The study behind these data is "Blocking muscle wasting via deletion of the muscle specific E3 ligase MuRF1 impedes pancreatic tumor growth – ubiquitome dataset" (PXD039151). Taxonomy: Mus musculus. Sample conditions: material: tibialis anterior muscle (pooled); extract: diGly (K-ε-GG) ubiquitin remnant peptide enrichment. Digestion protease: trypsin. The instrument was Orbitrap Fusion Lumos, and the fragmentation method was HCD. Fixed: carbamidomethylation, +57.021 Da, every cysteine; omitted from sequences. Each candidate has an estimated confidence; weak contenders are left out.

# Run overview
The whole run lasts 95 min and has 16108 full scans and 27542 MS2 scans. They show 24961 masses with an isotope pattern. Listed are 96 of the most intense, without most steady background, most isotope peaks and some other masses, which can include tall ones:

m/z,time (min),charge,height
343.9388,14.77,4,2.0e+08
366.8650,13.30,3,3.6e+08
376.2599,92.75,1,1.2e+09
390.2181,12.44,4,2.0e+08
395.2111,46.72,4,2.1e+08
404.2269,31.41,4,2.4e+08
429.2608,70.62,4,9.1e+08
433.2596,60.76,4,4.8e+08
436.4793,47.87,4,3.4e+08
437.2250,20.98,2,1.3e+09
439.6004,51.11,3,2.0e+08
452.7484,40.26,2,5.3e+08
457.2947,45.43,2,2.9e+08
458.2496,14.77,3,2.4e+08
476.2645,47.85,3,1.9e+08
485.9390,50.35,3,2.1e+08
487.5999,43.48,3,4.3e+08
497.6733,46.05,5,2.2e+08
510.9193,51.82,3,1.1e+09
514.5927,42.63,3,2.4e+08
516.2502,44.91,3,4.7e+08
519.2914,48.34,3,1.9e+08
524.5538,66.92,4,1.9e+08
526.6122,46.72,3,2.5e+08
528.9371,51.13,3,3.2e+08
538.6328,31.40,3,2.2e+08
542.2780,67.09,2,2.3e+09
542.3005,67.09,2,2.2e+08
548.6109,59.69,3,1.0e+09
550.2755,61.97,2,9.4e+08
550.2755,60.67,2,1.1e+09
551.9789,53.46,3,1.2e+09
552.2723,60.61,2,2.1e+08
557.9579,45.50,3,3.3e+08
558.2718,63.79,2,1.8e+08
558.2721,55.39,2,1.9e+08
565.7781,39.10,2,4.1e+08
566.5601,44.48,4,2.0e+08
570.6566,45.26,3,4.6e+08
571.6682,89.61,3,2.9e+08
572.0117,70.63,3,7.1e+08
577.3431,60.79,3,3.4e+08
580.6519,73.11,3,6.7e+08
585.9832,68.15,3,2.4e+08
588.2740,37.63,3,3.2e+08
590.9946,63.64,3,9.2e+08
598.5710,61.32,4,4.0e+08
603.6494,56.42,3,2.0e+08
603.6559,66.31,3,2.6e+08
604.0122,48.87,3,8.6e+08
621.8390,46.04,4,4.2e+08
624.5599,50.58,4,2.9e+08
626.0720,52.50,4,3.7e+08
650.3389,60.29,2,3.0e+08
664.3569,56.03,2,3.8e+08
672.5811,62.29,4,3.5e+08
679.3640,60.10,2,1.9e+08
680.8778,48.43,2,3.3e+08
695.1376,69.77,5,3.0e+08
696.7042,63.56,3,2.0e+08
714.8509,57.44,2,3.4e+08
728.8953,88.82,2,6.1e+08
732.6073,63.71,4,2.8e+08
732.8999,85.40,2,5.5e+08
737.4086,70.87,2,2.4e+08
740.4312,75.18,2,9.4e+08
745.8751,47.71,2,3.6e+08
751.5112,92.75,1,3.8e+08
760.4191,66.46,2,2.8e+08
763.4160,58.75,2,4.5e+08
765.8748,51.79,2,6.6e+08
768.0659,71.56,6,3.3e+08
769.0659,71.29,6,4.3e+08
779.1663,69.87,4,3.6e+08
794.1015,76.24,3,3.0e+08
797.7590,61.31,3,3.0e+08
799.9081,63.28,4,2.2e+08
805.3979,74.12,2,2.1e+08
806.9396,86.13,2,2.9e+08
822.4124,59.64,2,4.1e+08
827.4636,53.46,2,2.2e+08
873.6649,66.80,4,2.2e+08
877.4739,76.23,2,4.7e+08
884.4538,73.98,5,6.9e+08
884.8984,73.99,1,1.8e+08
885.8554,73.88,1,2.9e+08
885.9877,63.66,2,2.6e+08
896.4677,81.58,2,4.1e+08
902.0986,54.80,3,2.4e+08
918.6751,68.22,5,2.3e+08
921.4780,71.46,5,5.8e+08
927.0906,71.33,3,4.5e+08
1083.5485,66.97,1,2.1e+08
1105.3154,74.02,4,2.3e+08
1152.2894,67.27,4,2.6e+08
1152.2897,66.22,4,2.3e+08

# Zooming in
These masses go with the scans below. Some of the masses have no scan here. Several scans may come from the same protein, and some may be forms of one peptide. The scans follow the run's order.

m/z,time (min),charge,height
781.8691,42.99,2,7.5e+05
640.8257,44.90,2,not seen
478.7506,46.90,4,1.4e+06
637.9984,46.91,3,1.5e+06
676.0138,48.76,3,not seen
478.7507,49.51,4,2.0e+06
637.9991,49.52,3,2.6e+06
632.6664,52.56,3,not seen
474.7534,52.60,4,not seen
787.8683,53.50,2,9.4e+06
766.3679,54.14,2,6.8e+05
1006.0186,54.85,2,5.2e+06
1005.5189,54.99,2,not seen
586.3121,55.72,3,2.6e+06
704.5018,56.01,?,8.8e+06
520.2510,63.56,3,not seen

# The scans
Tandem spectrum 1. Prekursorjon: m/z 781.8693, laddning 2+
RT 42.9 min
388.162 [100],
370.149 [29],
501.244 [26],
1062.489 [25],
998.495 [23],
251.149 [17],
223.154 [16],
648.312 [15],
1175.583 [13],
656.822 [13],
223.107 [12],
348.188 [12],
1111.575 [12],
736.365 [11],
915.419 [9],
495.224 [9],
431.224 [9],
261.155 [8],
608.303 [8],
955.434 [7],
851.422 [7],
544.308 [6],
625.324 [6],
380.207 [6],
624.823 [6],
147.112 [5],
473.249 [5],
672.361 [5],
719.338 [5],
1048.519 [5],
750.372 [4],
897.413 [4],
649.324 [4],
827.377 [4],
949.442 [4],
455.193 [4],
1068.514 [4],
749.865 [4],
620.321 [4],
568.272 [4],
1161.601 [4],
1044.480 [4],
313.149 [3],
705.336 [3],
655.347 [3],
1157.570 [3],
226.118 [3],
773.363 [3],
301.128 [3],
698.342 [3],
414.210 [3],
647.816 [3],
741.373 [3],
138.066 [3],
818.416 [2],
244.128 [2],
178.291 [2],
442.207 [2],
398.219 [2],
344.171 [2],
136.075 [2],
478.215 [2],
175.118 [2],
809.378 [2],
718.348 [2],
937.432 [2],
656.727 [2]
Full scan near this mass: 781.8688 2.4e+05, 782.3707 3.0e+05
Match: SYHIFYQIM(diox)SNK
Confidence: strong
Protein: Myosin-4 (Myh4, Q5SX39) (or a close relative)
Assigned peaks:
y1 +K	147.11
y2 +N	261.16
y3 +S	348.19
y7	915.42
y8 +F	1062.49
y9 +I	1175.58
y10^2 +H	656.82
b3 +SYH	388.16
b4 +I	501.24
b5 +F	648.31
y2-17	244.13
y7-18	897.41
y8-18	1044.48
y9-18	1157.57
y10-18^2	647.82
b3-18	370.15
a2	223.11
a4	473.25
a5	620.32
parent-17^2	773.36
int(HI-28)	223.15
int(HI)	251.15
int(YH)	301.13
int(HIF)	398.22
int(YHI)	414.21
imm. Y	136.08

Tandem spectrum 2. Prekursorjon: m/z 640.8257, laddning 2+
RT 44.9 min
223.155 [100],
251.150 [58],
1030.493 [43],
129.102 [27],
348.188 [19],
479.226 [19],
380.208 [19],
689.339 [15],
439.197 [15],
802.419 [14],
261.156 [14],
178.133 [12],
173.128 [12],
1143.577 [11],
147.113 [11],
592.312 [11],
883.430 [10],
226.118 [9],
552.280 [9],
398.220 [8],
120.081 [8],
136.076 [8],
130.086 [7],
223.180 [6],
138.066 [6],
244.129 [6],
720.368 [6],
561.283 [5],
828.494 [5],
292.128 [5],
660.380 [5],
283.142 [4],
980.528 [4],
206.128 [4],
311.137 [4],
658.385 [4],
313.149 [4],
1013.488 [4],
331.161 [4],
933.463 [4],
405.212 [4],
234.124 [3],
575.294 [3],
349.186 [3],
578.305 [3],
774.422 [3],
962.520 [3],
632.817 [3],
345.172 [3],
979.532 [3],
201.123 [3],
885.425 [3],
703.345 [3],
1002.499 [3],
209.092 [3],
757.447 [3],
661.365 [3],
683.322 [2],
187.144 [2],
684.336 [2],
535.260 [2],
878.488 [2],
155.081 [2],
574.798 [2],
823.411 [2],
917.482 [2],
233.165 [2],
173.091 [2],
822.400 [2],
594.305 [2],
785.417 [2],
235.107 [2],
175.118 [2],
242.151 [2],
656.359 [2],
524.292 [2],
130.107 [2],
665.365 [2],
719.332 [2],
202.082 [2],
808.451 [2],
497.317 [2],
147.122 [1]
Relative to scan 1, the neutral mass is about 282.09 Da lighter. Shared peaks include scan 1's y1, y2 and y3.
Match: HIFYQIMSNK
Confidence: very strong
Protein: Myosin-4 (Myh4, Q5SX39) (or a close relative)
Assigned peaks:
y1 +K	147.11
y2 +N	261.16
y3 +S	348.19
y4 +M	479.23
y5 +I	592.31
y6 +Q	720.37
y7 +Y	883.43
y8 +F	1030.49
y9 +I	1143.58
b2 +HI	251.15
b3 +F	398.22
b4 +Y	561.28
b5 +Q	689.34
b5^2	345.17
b6 +I	802.42
b7 +M	933.46
y1-18	129.10
y1-17	130.09
y2-17	244.13
y3-17	331.16
y6-17	703.35
b3-18	380.21
a2	223.16
a6	774.42
int(SN)	202.08
int(QI)	242.15
int(FY-28)	283.14
int(YQ)	292.13
int(FY)	311.14
int(YQI)	405.21
int(FYQ)	439.20
int(IFYQ)	552.28
imm. F	120.08
imm. Y	136.08
y1-18 M+1	130.11

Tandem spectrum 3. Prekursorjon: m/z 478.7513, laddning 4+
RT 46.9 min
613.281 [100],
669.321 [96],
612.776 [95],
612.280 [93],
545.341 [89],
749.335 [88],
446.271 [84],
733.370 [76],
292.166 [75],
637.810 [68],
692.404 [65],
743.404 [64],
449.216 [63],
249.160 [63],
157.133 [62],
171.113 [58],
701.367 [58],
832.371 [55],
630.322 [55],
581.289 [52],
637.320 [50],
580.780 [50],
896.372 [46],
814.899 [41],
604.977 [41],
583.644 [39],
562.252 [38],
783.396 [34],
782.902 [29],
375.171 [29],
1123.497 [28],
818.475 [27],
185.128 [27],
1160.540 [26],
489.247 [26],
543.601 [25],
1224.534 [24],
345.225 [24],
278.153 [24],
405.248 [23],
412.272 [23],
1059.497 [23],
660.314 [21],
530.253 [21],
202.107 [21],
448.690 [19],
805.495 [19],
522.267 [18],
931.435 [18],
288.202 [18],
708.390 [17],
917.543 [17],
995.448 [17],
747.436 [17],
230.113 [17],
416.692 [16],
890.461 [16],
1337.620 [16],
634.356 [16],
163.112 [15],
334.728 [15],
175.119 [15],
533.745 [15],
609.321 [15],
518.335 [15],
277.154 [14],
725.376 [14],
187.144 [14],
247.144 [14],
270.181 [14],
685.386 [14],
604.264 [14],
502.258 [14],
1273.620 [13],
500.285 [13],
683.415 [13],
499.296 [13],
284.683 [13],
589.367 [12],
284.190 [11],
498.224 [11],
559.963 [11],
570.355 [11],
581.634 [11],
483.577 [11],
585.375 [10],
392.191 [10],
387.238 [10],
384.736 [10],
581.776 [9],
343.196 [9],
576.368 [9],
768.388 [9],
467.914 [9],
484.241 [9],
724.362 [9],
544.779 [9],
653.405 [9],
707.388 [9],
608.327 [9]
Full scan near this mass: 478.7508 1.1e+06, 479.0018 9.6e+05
Match: VAIYKLTGAVM(ox)HYGNMK
Confidence: very strong
Protein: Myosin-4 (Myh4, Q5SX39)
Assigned peaks:
y2 +MK	278.15
y3 +N	392.19
y4 +G	449.22
y5 +Y	612.28
y6 +H	749.34
y6^2	375.17
y7 +M(ox)	896.37
y7^2	448.69
y8 +V	995.45
y8^2	498.22
y9^2 +A	533.75
y10 +G	1123.50
y10^2	562.25
y11 +T	1224.53
y11^2	612.78
y12 +L	1337.62
y12^2	669.32
y13^2 +K	733.37
y13^3	489.25
y14^2 +Y	814.90
y14^3	543.60
y15^3 +I	581.29
y16^3 +A	604.98
b2 +VA	171.11
b9	917.54
y7-64	832.37
y7-64^2	416.69
y10-64	1059.50
y10-64^2	530.25
y11-64^2	580.78
y11-17^2	604.26
y12-64^2	637.32
y12-18^2	660.31
y13-64^2	701.37
y13-18^2	724.36
y14-64^2	782.90
int(TGA)	230.11
int(LTGA)	343.20
int(IYK)	405.25
int(IYKL)	518.34
y11^2 M+1	613.28

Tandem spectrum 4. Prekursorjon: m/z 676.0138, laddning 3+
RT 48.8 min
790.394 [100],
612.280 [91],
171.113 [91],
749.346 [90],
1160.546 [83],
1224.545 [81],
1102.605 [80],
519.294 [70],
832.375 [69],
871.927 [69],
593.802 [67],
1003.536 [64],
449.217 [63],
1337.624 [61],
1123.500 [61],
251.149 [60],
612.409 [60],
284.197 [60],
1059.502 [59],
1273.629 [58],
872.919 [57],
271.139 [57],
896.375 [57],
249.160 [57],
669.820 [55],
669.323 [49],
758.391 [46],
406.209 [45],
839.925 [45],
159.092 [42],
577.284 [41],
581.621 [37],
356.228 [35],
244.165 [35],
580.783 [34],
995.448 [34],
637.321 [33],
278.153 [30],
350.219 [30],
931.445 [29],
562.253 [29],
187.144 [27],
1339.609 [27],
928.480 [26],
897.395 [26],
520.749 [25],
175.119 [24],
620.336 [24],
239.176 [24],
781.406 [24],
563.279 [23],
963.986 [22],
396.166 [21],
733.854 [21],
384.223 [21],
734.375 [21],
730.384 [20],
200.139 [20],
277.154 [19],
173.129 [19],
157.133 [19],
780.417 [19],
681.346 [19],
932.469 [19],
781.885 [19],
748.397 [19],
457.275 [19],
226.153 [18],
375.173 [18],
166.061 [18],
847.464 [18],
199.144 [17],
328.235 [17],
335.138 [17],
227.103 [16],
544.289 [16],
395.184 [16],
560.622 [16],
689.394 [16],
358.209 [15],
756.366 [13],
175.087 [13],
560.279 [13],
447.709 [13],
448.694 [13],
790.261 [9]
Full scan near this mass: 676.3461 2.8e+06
Against scan 3, the neutral mass is about 114.04 Da heavier. Shared peaks include scan 3's y7, y7^2, y8, y10, y10^2, y11, y12 and y12^2. Shifted by that mass, divided by the ion's charge: that scan's y13^2 to 790.39, y14^2 to 871.93.
Match: VAIYK(gg)LTGAVM(ox)HYGNMK
Confidence: very strong
Protein: Myosin-4 (Myh4, Q5SX39)
Assigned peaks:
y2 +MK	278.15
y4 +GN	449.22
y5 +Y	612.28
y6 +H	749.35
y6^2	375.17
y7 +M(ox)	896.38
y7^2	448.69
y8 +V	995.45
y10 +GA	1123.50
y10^2	562.25
y11 +T	1224.55
y12 +L	1337.62
y12^2	669.32
y13^2 +K(gg)	790.39
y14^2 +Y	871.93
y15^2 +I	928.48
y16^2 +A	963.99
b2 +VA	171.11
b3 +I	284.20
b5 +YK(gg)	689.39
y7-64	832.38
y10-64	1059.50
y11-64	1160.55
y12-64	1273.63
y12-64^2	637.32
y13-64^2	758.39
y13-17^2	781.89
y14-64^2	839.93
b13-18^2	780.42
b16-18^2	931.45
int(YGN)	335.14
int(K(gg)LT)	457.28
int(IYK(gg))	519.29
int(YK(gg)LT)	620.34
y12^2 M+1	669.82

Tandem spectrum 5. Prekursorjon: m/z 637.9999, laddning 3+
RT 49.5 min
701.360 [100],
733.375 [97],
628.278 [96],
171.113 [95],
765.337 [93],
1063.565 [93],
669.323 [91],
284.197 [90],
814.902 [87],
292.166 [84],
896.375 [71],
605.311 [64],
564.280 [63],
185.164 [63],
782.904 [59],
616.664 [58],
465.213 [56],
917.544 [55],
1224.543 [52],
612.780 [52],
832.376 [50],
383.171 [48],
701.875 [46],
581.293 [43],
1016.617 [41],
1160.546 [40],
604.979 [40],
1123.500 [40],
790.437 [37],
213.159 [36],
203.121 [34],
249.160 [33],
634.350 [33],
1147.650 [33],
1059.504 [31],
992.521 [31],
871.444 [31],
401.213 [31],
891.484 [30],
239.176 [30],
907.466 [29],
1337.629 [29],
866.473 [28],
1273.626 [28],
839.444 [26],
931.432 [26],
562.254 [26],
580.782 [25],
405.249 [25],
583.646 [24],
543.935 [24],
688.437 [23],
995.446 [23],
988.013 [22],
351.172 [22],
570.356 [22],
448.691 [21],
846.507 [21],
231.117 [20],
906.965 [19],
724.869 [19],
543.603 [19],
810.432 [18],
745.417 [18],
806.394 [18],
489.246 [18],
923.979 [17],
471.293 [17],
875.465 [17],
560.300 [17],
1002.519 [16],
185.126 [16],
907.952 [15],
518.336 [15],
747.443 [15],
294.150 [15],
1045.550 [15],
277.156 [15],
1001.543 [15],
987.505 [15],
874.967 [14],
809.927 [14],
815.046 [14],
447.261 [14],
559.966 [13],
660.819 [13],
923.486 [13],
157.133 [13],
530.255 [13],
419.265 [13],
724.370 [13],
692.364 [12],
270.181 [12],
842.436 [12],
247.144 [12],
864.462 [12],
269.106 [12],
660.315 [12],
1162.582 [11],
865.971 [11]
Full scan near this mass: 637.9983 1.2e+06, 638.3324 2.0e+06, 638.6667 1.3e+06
The same neutral mass as scan 3, in a different charge state, but 3 min later. A modification may sit on another residue here, which would move the fragments between the two sites. Shared peaks include that scan's y11^2, y12, y12^2, y13^2, y14^2, y14^3, y15^3 and y16^3.
Match: VAIYKLTGAVMHYGNM(ox)K
Confidence: very strong
Protein: Myosin-4 (Myh4, Q5SX39)
Assigned peaks:
y2 +M(ox)K	294.15
y4 +GN	465.21
y5 +Y	628.28
y6 +H	765.34
y6^2	383.17
y7 +M	896.38
y7^2	448.69
y8 +V	995.45
y10 +GA	1123.50
y10^2	562.25
y11 +T	1224.54
y11^2	612.78
y12 +L	1337.63
y12^2	669.32
y13^2 +K	733.38
y14^2 +Y	814.90
y14^3	543.60
y15^2 +I	871.44
y15^3	581.29
y16^2 +A	906.97
y16^3	604.98
b2 +VA	171.11
b3 +I	284.20
b4 +Y	447.26
b6 +KL	688.44
b8 +TG	846.51
b9 +A	917.54
b10 +V	1016.62
b11 +M	1147.65
b15^2	809.93
y4-64	401.21
y5-64	564.28
y6-64^2	351.17
y7-64	832.38
y10-64	1059.50
y10-64^2	530.26
y11-64	1160.55
y11-64^2	580.78
y12-18^2	660.32
y13-18^2	724.37
y14-64^2	782.90
y14-17^2	806.39
y15-64^2	839.44
y16-64^2	874.97
b12-17^2	634.35
a4	419.27
parent-64^3	616.66
int(VM-28)	203.12
int(VM)	231.12
int(IY-28)	249.16
int(MH)	269.11
int(IY)	277.16
int(YK)	292.17
int(IYK)	405.25
int(IYKL)	518.34
y14^3 M+1	543.94
y16^3 M+1	605.31
y12-18^2 M+1	660.82
y13-18^2 M+1	724.87
b15^2 M+1	810.43
y16-64^2 M+1	875.47
y16^2 M+1	907.47

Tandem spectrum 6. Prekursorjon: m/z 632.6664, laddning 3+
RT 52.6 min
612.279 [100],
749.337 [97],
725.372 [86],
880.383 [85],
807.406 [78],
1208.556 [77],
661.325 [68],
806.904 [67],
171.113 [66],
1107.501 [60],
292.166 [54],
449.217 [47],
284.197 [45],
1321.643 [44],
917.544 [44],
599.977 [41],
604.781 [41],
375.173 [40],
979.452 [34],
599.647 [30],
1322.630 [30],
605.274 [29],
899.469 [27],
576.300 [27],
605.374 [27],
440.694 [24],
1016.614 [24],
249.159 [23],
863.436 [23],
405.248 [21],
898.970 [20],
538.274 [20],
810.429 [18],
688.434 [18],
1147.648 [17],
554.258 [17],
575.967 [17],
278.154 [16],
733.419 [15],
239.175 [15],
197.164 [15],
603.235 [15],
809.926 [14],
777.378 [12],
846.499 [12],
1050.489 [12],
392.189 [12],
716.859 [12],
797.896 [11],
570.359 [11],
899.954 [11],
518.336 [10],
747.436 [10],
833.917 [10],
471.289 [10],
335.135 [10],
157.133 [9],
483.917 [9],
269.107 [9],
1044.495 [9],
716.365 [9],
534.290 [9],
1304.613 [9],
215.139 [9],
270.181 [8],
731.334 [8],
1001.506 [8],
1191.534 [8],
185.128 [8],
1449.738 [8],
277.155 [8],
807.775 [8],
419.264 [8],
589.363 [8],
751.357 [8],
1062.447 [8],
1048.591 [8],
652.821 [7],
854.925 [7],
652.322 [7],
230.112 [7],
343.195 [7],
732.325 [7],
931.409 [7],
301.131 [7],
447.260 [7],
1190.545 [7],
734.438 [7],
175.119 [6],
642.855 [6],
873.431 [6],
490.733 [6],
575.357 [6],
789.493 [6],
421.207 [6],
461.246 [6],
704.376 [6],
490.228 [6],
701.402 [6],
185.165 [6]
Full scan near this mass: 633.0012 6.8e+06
Against scan 3, this peptide measures about 16.00 Da lighter. The peaks in common include that scan's b2, b9, y2, y3, y4, y5, y6 and y6^2. Moved by the same mass, divided by the ion's charge: that scan's y7 to 880.38, y7^2 to 440.69, y8 to 979.45, y8^2 to 490.23, y10 to 1107.50.
Match: VAIYKLTGAVMHYGNMK
Confidence: very strong
Protein: Myosin-4 (Myh4, Q5SX39)
Assigned peaks:
y2 +MK	278.15
y3 +N	392.19
y4 +G	449.22
y5 +Y	612.28
y6 +H	749.34
y6^2	375.17
y7 +M	880.38
y7^2	440.69
y8 +V	979.45
y8^2	490.23
y9 +A	1050.49
y10 +G	1107.50
y10^2	554.26
y11 +T	1208.56
y11^2	604.78
y12 +L	1321.64
y12^2	661.33
y13 +K	1449.74
y13^2	725.37
y14^2 +Y	806.90
y14^3	538.27
y15^2 +I	863.44
y15^3	575.97
y16^2 +A	898.97
y16^3	599.65
b2 +VA	171.11
b3 +I	284.20
b4 +Y	447.26
b5 +K	575.36
b6 +L	688.43
b7 +T	789.49
b8 +G	846.50
b9 +A	917.54
b10 +V	1016.61
b11 +M	1147.65
b12^2 +H	642.86
b15^2 +YGN	809.93
y6-17	732.33
y11-18	1190.55
y11-17	1191.53
y12-17	1304.61
y12-18^2	652.32
y12-17^2	652.82
y13-18^2	716.37
y13-17^2	716.86
y14-18^2	797.90
y15-17^2	854.93
a4	419.26
int(AI-28)	157.13
int(AI)	185.13
int(LT)	215.14
int(TGA)	230.11
int(IY-28)	249.16
int(MH)	269.11
int(IY)	277.16
int(YK)	292.17
int(HY)	301.13
int(YGN)	335.14
int(LTGA)	343.20
int(IYK)	405.25
int(IYKL)	518.34
y8^2 M+1	490.73
y15^3 M+1	576.30
y16^3 M+1	599.98
y14^2 M+1	807.41
b15^2 M+1	810.43
y16^2 M+1	899.47

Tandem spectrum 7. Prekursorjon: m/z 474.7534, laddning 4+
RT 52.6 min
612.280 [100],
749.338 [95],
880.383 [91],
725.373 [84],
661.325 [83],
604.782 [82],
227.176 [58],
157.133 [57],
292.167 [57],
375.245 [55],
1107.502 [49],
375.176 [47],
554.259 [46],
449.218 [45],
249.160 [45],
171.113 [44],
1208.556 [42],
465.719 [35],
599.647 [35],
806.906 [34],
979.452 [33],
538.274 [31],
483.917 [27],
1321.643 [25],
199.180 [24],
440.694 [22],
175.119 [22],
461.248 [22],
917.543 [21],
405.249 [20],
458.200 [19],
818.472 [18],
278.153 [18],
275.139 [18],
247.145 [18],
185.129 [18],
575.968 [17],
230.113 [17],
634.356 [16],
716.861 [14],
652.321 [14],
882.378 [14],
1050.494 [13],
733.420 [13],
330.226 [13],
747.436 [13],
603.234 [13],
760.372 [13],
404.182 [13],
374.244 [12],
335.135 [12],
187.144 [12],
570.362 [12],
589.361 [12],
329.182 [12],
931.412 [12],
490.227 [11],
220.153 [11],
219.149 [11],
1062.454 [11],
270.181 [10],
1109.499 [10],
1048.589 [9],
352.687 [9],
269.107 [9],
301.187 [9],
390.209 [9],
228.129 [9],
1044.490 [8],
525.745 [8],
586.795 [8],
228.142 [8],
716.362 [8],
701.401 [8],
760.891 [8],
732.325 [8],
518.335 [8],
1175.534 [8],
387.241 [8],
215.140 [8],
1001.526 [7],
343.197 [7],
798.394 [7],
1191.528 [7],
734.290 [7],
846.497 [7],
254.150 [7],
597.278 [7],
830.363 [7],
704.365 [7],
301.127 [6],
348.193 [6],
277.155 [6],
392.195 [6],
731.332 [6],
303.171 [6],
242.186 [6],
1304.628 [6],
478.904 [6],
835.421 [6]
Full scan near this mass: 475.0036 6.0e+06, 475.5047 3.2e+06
Same neutral mass as scan 6, in a different charge state and at about the same time. Recurring here: that scan's y11^2, y12, y12^2, y13^2, y14^2, y14^3, y15^3 and y16^3.
Match: VAIYKLTGAVMHYGNMK
Confidence: very strong
Protein: Myosin-4 (Myh4, Q5SX39)
Assigned peaks:
y2 +MK	278.15
y3 +N	392.20
y4 +G	449.22
y5 +Y	612.28
y6 +H	749.34
y6^2	375.18
y7 +M	880.38
y7^2	440.69
y8 +V	979.45
y8^2	490.23
y9 +A	1050.49
y9^2	525.75
y10 +G	1107.50
y10^2	554.26
y11 +T	1208.56
y11^2	604.78
y12 +L	1321.64
y12^2	661.33
y13^2 +K	725.37
y13^3	483.92
y14^2 +Y	806.91
y14^3	538.27
y15^3 +I	575.97
y16^3 +A	599.65
b2 +VA	171.11
b8	846.50
b9 +A	917.54
y6-17	732.33
y11-17	1191.53
y12-17	1304.63
y12-18^2	652.32
y13-18^2	716.36
y13-17^2	716.86
y14-17^2	798.39
b12-17^2	634.36
int(AI-28)	157.13
int(AI)	185.13
int(LT-28)	187.14
int(LT)	215.14
int(TGA)	230.11
int(KL)	242.19
int(IY-28)	249.16
int(MH)	269.11
int(IY)	277.16
int(YK)	292.17
int(TGAV)	329.18
int(YGN)	335.14
int(LTGA)	343.20
int(AIY)	348.19
int(IYK)	405.25
int(IYKL)	518.34

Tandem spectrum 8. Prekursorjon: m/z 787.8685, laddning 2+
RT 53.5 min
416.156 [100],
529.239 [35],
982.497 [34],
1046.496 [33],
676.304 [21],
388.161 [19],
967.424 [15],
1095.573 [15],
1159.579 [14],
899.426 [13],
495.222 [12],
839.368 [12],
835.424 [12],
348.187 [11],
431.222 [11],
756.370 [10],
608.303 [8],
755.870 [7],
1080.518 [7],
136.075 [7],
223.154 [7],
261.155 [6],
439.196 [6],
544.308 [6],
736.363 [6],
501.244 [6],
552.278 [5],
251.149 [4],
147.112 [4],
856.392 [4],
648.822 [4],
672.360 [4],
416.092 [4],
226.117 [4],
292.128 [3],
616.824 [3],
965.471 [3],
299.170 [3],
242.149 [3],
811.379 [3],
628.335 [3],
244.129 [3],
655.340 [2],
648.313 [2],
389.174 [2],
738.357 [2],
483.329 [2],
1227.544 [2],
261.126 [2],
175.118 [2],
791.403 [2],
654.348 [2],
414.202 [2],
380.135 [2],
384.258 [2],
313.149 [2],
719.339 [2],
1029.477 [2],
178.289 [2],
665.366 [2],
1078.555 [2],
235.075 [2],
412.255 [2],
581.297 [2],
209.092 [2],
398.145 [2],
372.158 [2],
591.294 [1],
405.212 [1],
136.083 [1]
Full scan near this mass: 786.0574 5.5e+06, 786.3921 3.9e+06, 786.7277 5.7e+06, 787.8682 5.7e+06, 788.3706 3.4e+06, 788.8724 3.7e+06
Against scan 1, this peptide measures about 12.00 Da heavier. Recurring here: scan 1's y1, y2 and y3.
Match: (fo)-SYHIFYQIM(ox)SNK
Confidence: strong
Protein: Myosin-4 (Myh4, Q5SX39) (or a close relative)
Assigned peaks:
y1 +K	147.11
y2 +N	261.16
y3 +S	348.19
y4 +M(ox)	495.22
y5 +I	608.30
y6 +Q	736.36
y7 +Y	899.43
y8 +F	1046.50
y9 +I	1159.58
y10^2 +H	648.82
b3 +(fo)-SYH	416.16
b4 +I	529.24
b5 +F	676.30
b6 +Y	839.37
b7 +Q	967.42
b8 +I	1080.52
b9 +M(ox)	1227.54
y2-17	244.13
y4-64	431.22
y5-64	544.31
y6-64	672.36
y6-17	719.34
y7-64	835.42
y8-64	982.50
y8-17	1029.48
y9-64	1095.57
y10-64^2	616.82
b3-18	398.15
a3	388.16
a4	501.24
a5	648.31
a6	811.38
parent-64^2	755.87
int(HI-28)	223.15
int(M(ox)S)	235.08
int(QI)	242.15
int(HI)	251.15
int(IM(ox))	261.13
int(YQ)	292.13
int(YQI)	405.21
int(FYQ)	439.20
int(IFYQ)	552.28
imm. Y	136.08
parent-64^2 M+1	756.37

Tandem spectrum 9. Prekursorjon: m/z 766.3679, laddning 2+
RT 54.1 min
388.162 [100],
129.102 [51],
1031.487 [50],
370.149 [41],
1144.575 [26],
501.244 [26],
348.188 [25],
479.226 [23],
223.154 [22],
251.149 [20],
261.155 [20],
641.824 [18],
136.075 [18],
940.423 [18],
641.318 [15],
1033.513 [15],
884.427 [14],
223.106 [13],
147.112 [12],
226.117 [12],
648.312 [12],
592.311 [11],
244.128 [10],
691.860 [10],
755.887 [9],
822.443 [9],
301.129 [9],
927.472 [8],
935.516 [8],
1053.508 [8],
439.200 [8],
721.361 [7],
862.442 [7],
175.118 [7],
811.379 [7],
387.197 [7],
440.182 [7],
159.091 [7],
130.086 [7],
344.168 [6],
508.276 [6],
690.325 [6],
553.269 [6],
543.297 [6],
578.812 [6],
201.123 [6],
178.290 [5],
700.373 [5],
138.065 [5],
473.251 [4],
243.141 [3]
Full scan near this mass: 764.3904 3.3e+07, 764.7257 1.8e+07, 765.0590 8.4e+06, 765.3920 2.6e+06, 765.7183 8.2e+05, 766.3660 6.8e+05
Against scan 1, this peptide measures about 31.00 Da lighter. The peaks in common include that scan's b3, b4, b5, y1, y2 and y3. Shifted by that mass, divided by the ion's charge: scan 1's y7 to 884.43, y8 to 1031.49, y9 to 1144.58, y10^2 to 641.32.
Match: SYHIFYQ(deam)IMSNK
Confidence: very strong
Protein: Myosin-4 (Myh4, Q5SX39) (or a close relative)
Assigned peaks:
y1 +K	147.11
y2 +N	261.16
y3 +S	348.19
y4 +M	479.23
y5 +I	592.31
y6 +Q(deam)	721.36
y7 +Y	884.43
y8 +F	1031.49
y9 +I	1144.58
y10^2 +H	641.32
b3 +SYH	388.16
b4 +I	501.24
b5 +F	648.31
b6 +Y	811.38
b7 +Q(deam)	940.42
b8 +I	1053.51
y1-18	129.10
y1-17	130.09
y2-17	244.13
b3-18	370.15
a2	223.11
a4	473.25
int(HI-28)	223.15
int(HI)	251.15
int(YH)	301.13
int(FYQ(deam))	440.18
int(IFYQ(deam))	553.27
imm. Y	136.08
y10^2 M+1	641.82

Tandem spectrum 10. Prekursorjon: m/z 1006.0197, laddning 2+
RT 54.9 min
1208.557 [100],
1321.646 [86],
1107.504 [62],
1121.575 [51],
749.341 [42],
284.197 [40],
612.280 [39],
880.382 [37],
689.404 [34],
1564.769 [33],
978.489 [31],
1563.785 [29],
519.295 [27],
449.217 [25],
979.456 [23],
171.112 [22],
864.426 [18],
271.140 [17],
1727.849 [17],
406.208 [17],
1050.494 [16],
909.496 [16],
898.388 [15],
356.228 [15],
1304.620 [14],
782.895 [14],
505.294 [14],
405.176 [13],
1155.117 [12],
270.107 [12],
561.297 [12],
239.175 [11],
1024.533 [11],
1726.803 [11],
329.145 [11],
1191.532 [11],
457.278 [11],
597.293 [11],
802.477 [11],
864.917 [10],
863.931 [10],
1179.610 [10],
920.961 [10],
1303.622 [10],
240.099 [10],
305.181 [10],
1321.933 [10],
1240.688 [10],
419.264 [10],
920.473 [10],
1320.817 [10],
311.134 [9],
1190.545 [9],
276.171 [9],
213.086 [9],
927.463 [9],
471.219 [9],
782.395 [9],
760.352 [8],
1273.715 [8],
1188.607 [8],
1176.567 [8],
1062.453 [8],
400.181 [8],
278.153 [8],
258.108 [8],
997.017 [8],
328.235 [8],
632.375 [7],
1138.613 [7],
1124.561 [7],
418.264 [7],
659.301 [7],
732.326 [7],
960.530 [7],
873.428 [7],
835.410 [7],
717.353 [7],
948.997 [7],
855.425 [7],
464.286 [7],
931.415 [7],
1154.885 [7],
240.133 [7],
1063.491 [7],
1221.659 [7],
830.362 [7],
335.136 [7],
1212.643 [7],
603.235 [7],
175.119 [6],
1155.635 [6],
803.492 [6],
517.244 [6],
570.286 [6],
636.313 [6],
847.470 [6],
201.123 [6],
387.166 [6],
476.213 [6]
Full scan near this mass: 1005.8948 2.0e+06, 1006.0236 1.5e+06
Match: VAIYK(gg)LTGAVMHYGNMK picked at isotope +1
Confidence: very strong
Protein: Myosin-4 (Myh4, Q5SX39)
Assigned peaks:
y2 +MK	278.15
y4 +GN	449.22
y5 +Y	612.28
y6 +H	749.34
y7 +M	880.38
y8 +V	979.46
y9 +A	1050.49
y10 +G	1107.50
y11 +T	1208.56
y12 +L	1321.65
y13 +K(gg)	1563.79
y13^2	782.40
y14^2 +Y	863.93
y15^2 +I	920.47
b2 +VA	171.11
b3 +I	284.20
b5 +YK(gg)	689.40
b6 +L	802.48
y6-17	732.33
y11-18	1190.55
y11-17	1191.53
y12-18	1303.62
y12-17	1304.62
y14-17^2	855.43
parent-17^2	997.02
int(K(gg)L-28)	328.24
int(YGN)	335.14
int(K(gg)L)	356.23
int(YK(gg))	406.21
int(K(gg)LT)	457.28
int(IYK(gg))	519.30
int(IYK(gg)L)	632.38
y13^2 M+1	782.90
y14^2 M+1	864.43

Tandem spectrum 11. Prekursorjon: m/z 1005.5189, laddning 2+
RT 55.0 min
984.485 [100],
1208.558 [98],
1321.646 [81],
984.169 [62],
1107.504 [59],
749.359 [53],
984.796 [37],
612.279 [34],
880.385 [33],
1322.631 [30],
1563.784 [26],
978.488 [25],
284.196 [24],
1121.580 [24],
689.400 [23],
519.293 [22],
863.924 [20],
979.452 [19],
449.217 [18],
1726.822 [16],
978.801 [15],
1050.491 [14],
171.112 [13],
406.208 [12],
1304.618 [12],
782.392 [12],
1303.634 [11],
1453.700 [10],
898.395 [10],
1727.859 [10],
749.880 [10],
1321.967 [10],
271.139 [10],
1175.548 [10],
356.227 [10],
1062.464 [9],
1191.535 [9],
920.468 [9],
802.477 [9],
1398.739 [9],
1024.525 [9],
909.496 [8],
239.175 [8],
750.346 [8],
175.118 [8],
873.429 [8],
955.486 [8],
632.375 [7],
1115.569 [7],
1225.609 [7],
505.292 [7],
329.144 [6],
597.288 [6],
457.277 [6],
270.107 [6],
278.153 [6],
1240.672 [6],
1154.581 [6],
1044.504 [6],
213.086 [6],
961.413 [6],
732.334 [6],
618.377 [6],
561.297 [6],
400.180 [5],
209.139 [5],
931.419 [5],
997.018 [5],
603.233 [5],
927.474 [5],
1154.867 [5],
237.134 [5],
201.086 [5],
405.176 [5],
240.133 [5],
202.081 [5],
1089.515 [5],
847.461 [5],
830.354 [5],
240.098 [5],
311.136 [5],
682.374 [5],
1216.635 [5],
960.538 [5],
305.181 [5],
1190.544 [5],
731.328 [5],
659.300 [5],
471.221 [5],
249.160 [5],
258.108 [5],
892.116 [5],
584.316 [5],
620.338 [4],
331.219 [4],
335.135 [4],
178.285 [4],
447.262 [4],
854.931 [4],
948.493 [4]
Compared with scan 4, this peptide measures about 16.00 Da lighter. Recurring here: scan 4's b2, b3, b5, y2, y4 and y5. Moved by the same mass: scan 4's y7 to 880.39, y8 to 979.45, y10 to 1107.50, y11 to 1208.56, y12 to 1321.65.
Match: VAIYK(gg)LTGAVMHYGNMK
Confidence: very strong
Protein: Myosin-4 (Myh4, Q5SX39)
Assigned peaks:
y2 +MK	278.15
y4 +GN	449.22
y5 +Y	612.28
y7 +MH	880.39
y8 +V	979.45
y9 +A	1050.49
y10 +G	1107.50
y11 +T	1208.56
y12 +L	1321.65
y13 +K(gg)	1563.78
y13^2	782.39
y14 +Y	1726.82
y14^2	863.92
y15^2 +I	920.47
b2 +VA	171.11
b3 +I	284.20
b4 +Y	447.26
b5 +K(gg)	689.40
b6 +L	802.48
b8 +TG	960.54
b12	1398.74
y11-18	1190.54
y11-17	1191.54
y12-18	1303.63
y12-17	1304.62
y14-18^2	854.93
parent-17^2	997.02
int(YGN)	335.14
int(K(gg)L)	356.23
int(YK(gg))	406.21
int(K(gg)LT)	457.28
int(IYK(gg))	519.29
int(YK(gg)LT)	620.34
int(IYK(gg)L)	632.38

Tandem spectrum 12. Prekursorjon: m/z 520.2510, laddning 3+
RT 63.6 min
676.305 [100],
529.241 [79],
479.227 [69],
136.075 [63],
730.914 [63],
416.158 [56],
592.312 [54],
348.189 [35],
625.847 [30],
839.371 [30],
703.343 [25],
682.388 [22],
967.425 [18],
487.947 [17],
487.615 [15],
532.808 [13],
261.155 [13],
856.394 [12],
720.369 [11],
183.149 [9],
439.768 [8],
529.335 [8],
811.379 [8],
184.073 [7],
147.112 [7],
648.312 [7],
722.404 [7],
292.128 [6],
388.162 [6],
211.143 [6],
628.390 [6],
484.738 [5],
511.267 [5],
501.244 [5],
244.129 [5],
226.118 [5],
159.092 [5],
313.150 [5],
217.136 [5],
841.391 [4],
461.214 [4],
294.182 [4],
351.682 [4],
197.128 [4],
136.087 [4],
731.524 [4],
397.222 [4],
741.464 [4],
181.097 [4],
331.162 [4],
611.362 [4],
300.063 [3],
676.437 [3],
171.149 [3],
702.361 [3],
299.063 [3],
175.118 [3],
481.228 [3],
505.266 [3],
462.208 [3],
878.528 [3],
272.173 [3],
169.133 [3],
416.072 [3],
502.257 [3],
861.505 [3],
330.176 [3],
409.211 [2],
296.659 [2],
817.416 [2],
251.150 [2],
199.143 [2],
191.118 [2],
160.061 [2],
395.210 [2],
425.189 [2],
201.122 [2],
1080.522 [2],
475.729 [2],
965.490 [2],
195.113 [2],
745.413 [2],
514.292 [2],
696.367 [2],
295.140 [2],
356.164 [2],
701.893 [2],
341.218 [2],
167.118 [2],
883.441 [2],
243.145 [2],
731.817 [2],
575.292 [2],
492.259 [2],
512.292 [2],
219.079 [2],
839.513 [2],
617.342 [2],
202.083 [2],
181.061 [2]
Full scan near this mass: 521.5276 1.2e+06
Against scan 8, this peptide measures about 15.99 Da lighter. Shared peaks include scan 8's b4, b5, b6, b7, b8, y1, y2 and y3. Moved by the same mass: that scan's y4 to 479.23, y5 to 592.31, y6 to 720.37, y7 to 883.44.
Match: (fo)-SYHIFYQIMSNK
Confidence: strong
Protein: Myosin-4 (Myh4, Q5SX39) (or a close relative)
Assigned peaks:
y1 +K	147.11
y2 +N	261.16
y3 +S	348.19
y4 +M	479.23
y5 +I	592.31
y5^2	296.66
y6 +Q	720.37
y7 +Y	883.44
b3 +(fo)-SYH	416.16
b4 +I	529.24
b5 +F	676.31
b6 +Y	839.37
b7 +Q	967.43
b8 +I	1080.52
y2-18	243.15
y2-17	244.13
y3-18	330.18
y3-17	331.16
y4-18	461.21
y4-17	462.21
y5-17	575.29
y6-18	702.36
y6-17	703.34
y6-18^2	351.68
a3	388.16
a4	501.24
a5	648.31
a6	811.38
int(SN-18)	184.07
int(SN)	202.08
int(MS)	219.08
int(HI)	251.15
int(YQ)	292.13
imm. Y	136.08

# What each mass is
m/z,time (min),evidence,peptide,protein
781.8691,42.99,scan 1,SYHIFYQIM(diox)SNK,Myh4 (or a close relative)
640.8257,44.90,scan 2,HIFYQIMSNK,Myh4 (or a close relative)
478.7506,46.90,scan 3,VAIYKLTGAVM(ox)HYGNMK,Myh4
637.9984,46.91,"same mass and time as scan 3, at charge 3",VAIYKLTGAVM(ox)HYGNMK,Myh4
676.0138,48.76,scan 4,VAIYK(gg)LTGAVM(ox)HYGNMK,Myh4
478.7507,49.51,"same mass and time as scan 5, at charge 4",VAIYKLTGAVMHYGNM(ox)K,Myh4
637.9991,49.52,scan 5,VAIYKLTGAVMHYGNM(ox)K,Myh4
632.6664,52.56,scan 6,VAIYKLTGAVMHYGNMK,Myh4
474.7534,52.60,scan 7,VAIYKLTGAVMHYGNMK,Myh4
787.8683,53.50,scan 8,(fo)-SYHIFYQIM(ox)SNK,Myh4 (or a close relative)
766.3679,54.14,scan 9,SYHIFYQ(deam)IMSNK,Myh4 (or a close relative)
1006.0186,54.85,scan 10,VAIYK(gg)LTGAVMHYGNMK picked at isotope +1,Myh4
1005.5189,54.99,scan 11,VAIYK(gg)LTGAVMHYGNMK,Myh4
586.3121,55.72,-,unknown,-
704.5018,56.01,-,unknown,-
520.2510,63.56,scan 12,(fo)-SYHIFYQIMSNK,Myh4 (or a close relative)

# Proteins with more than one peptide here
- Scans 1, 2, 3, 4, 5, 6, 7, 8, 9, 10, 11 and 12: 3 peptides of Myosin-4 (Myh4, Q5SX39). These scans cover residues 285-296 and 350-366 of its 1939 residues. 2 of the peptides could also come from a close relative.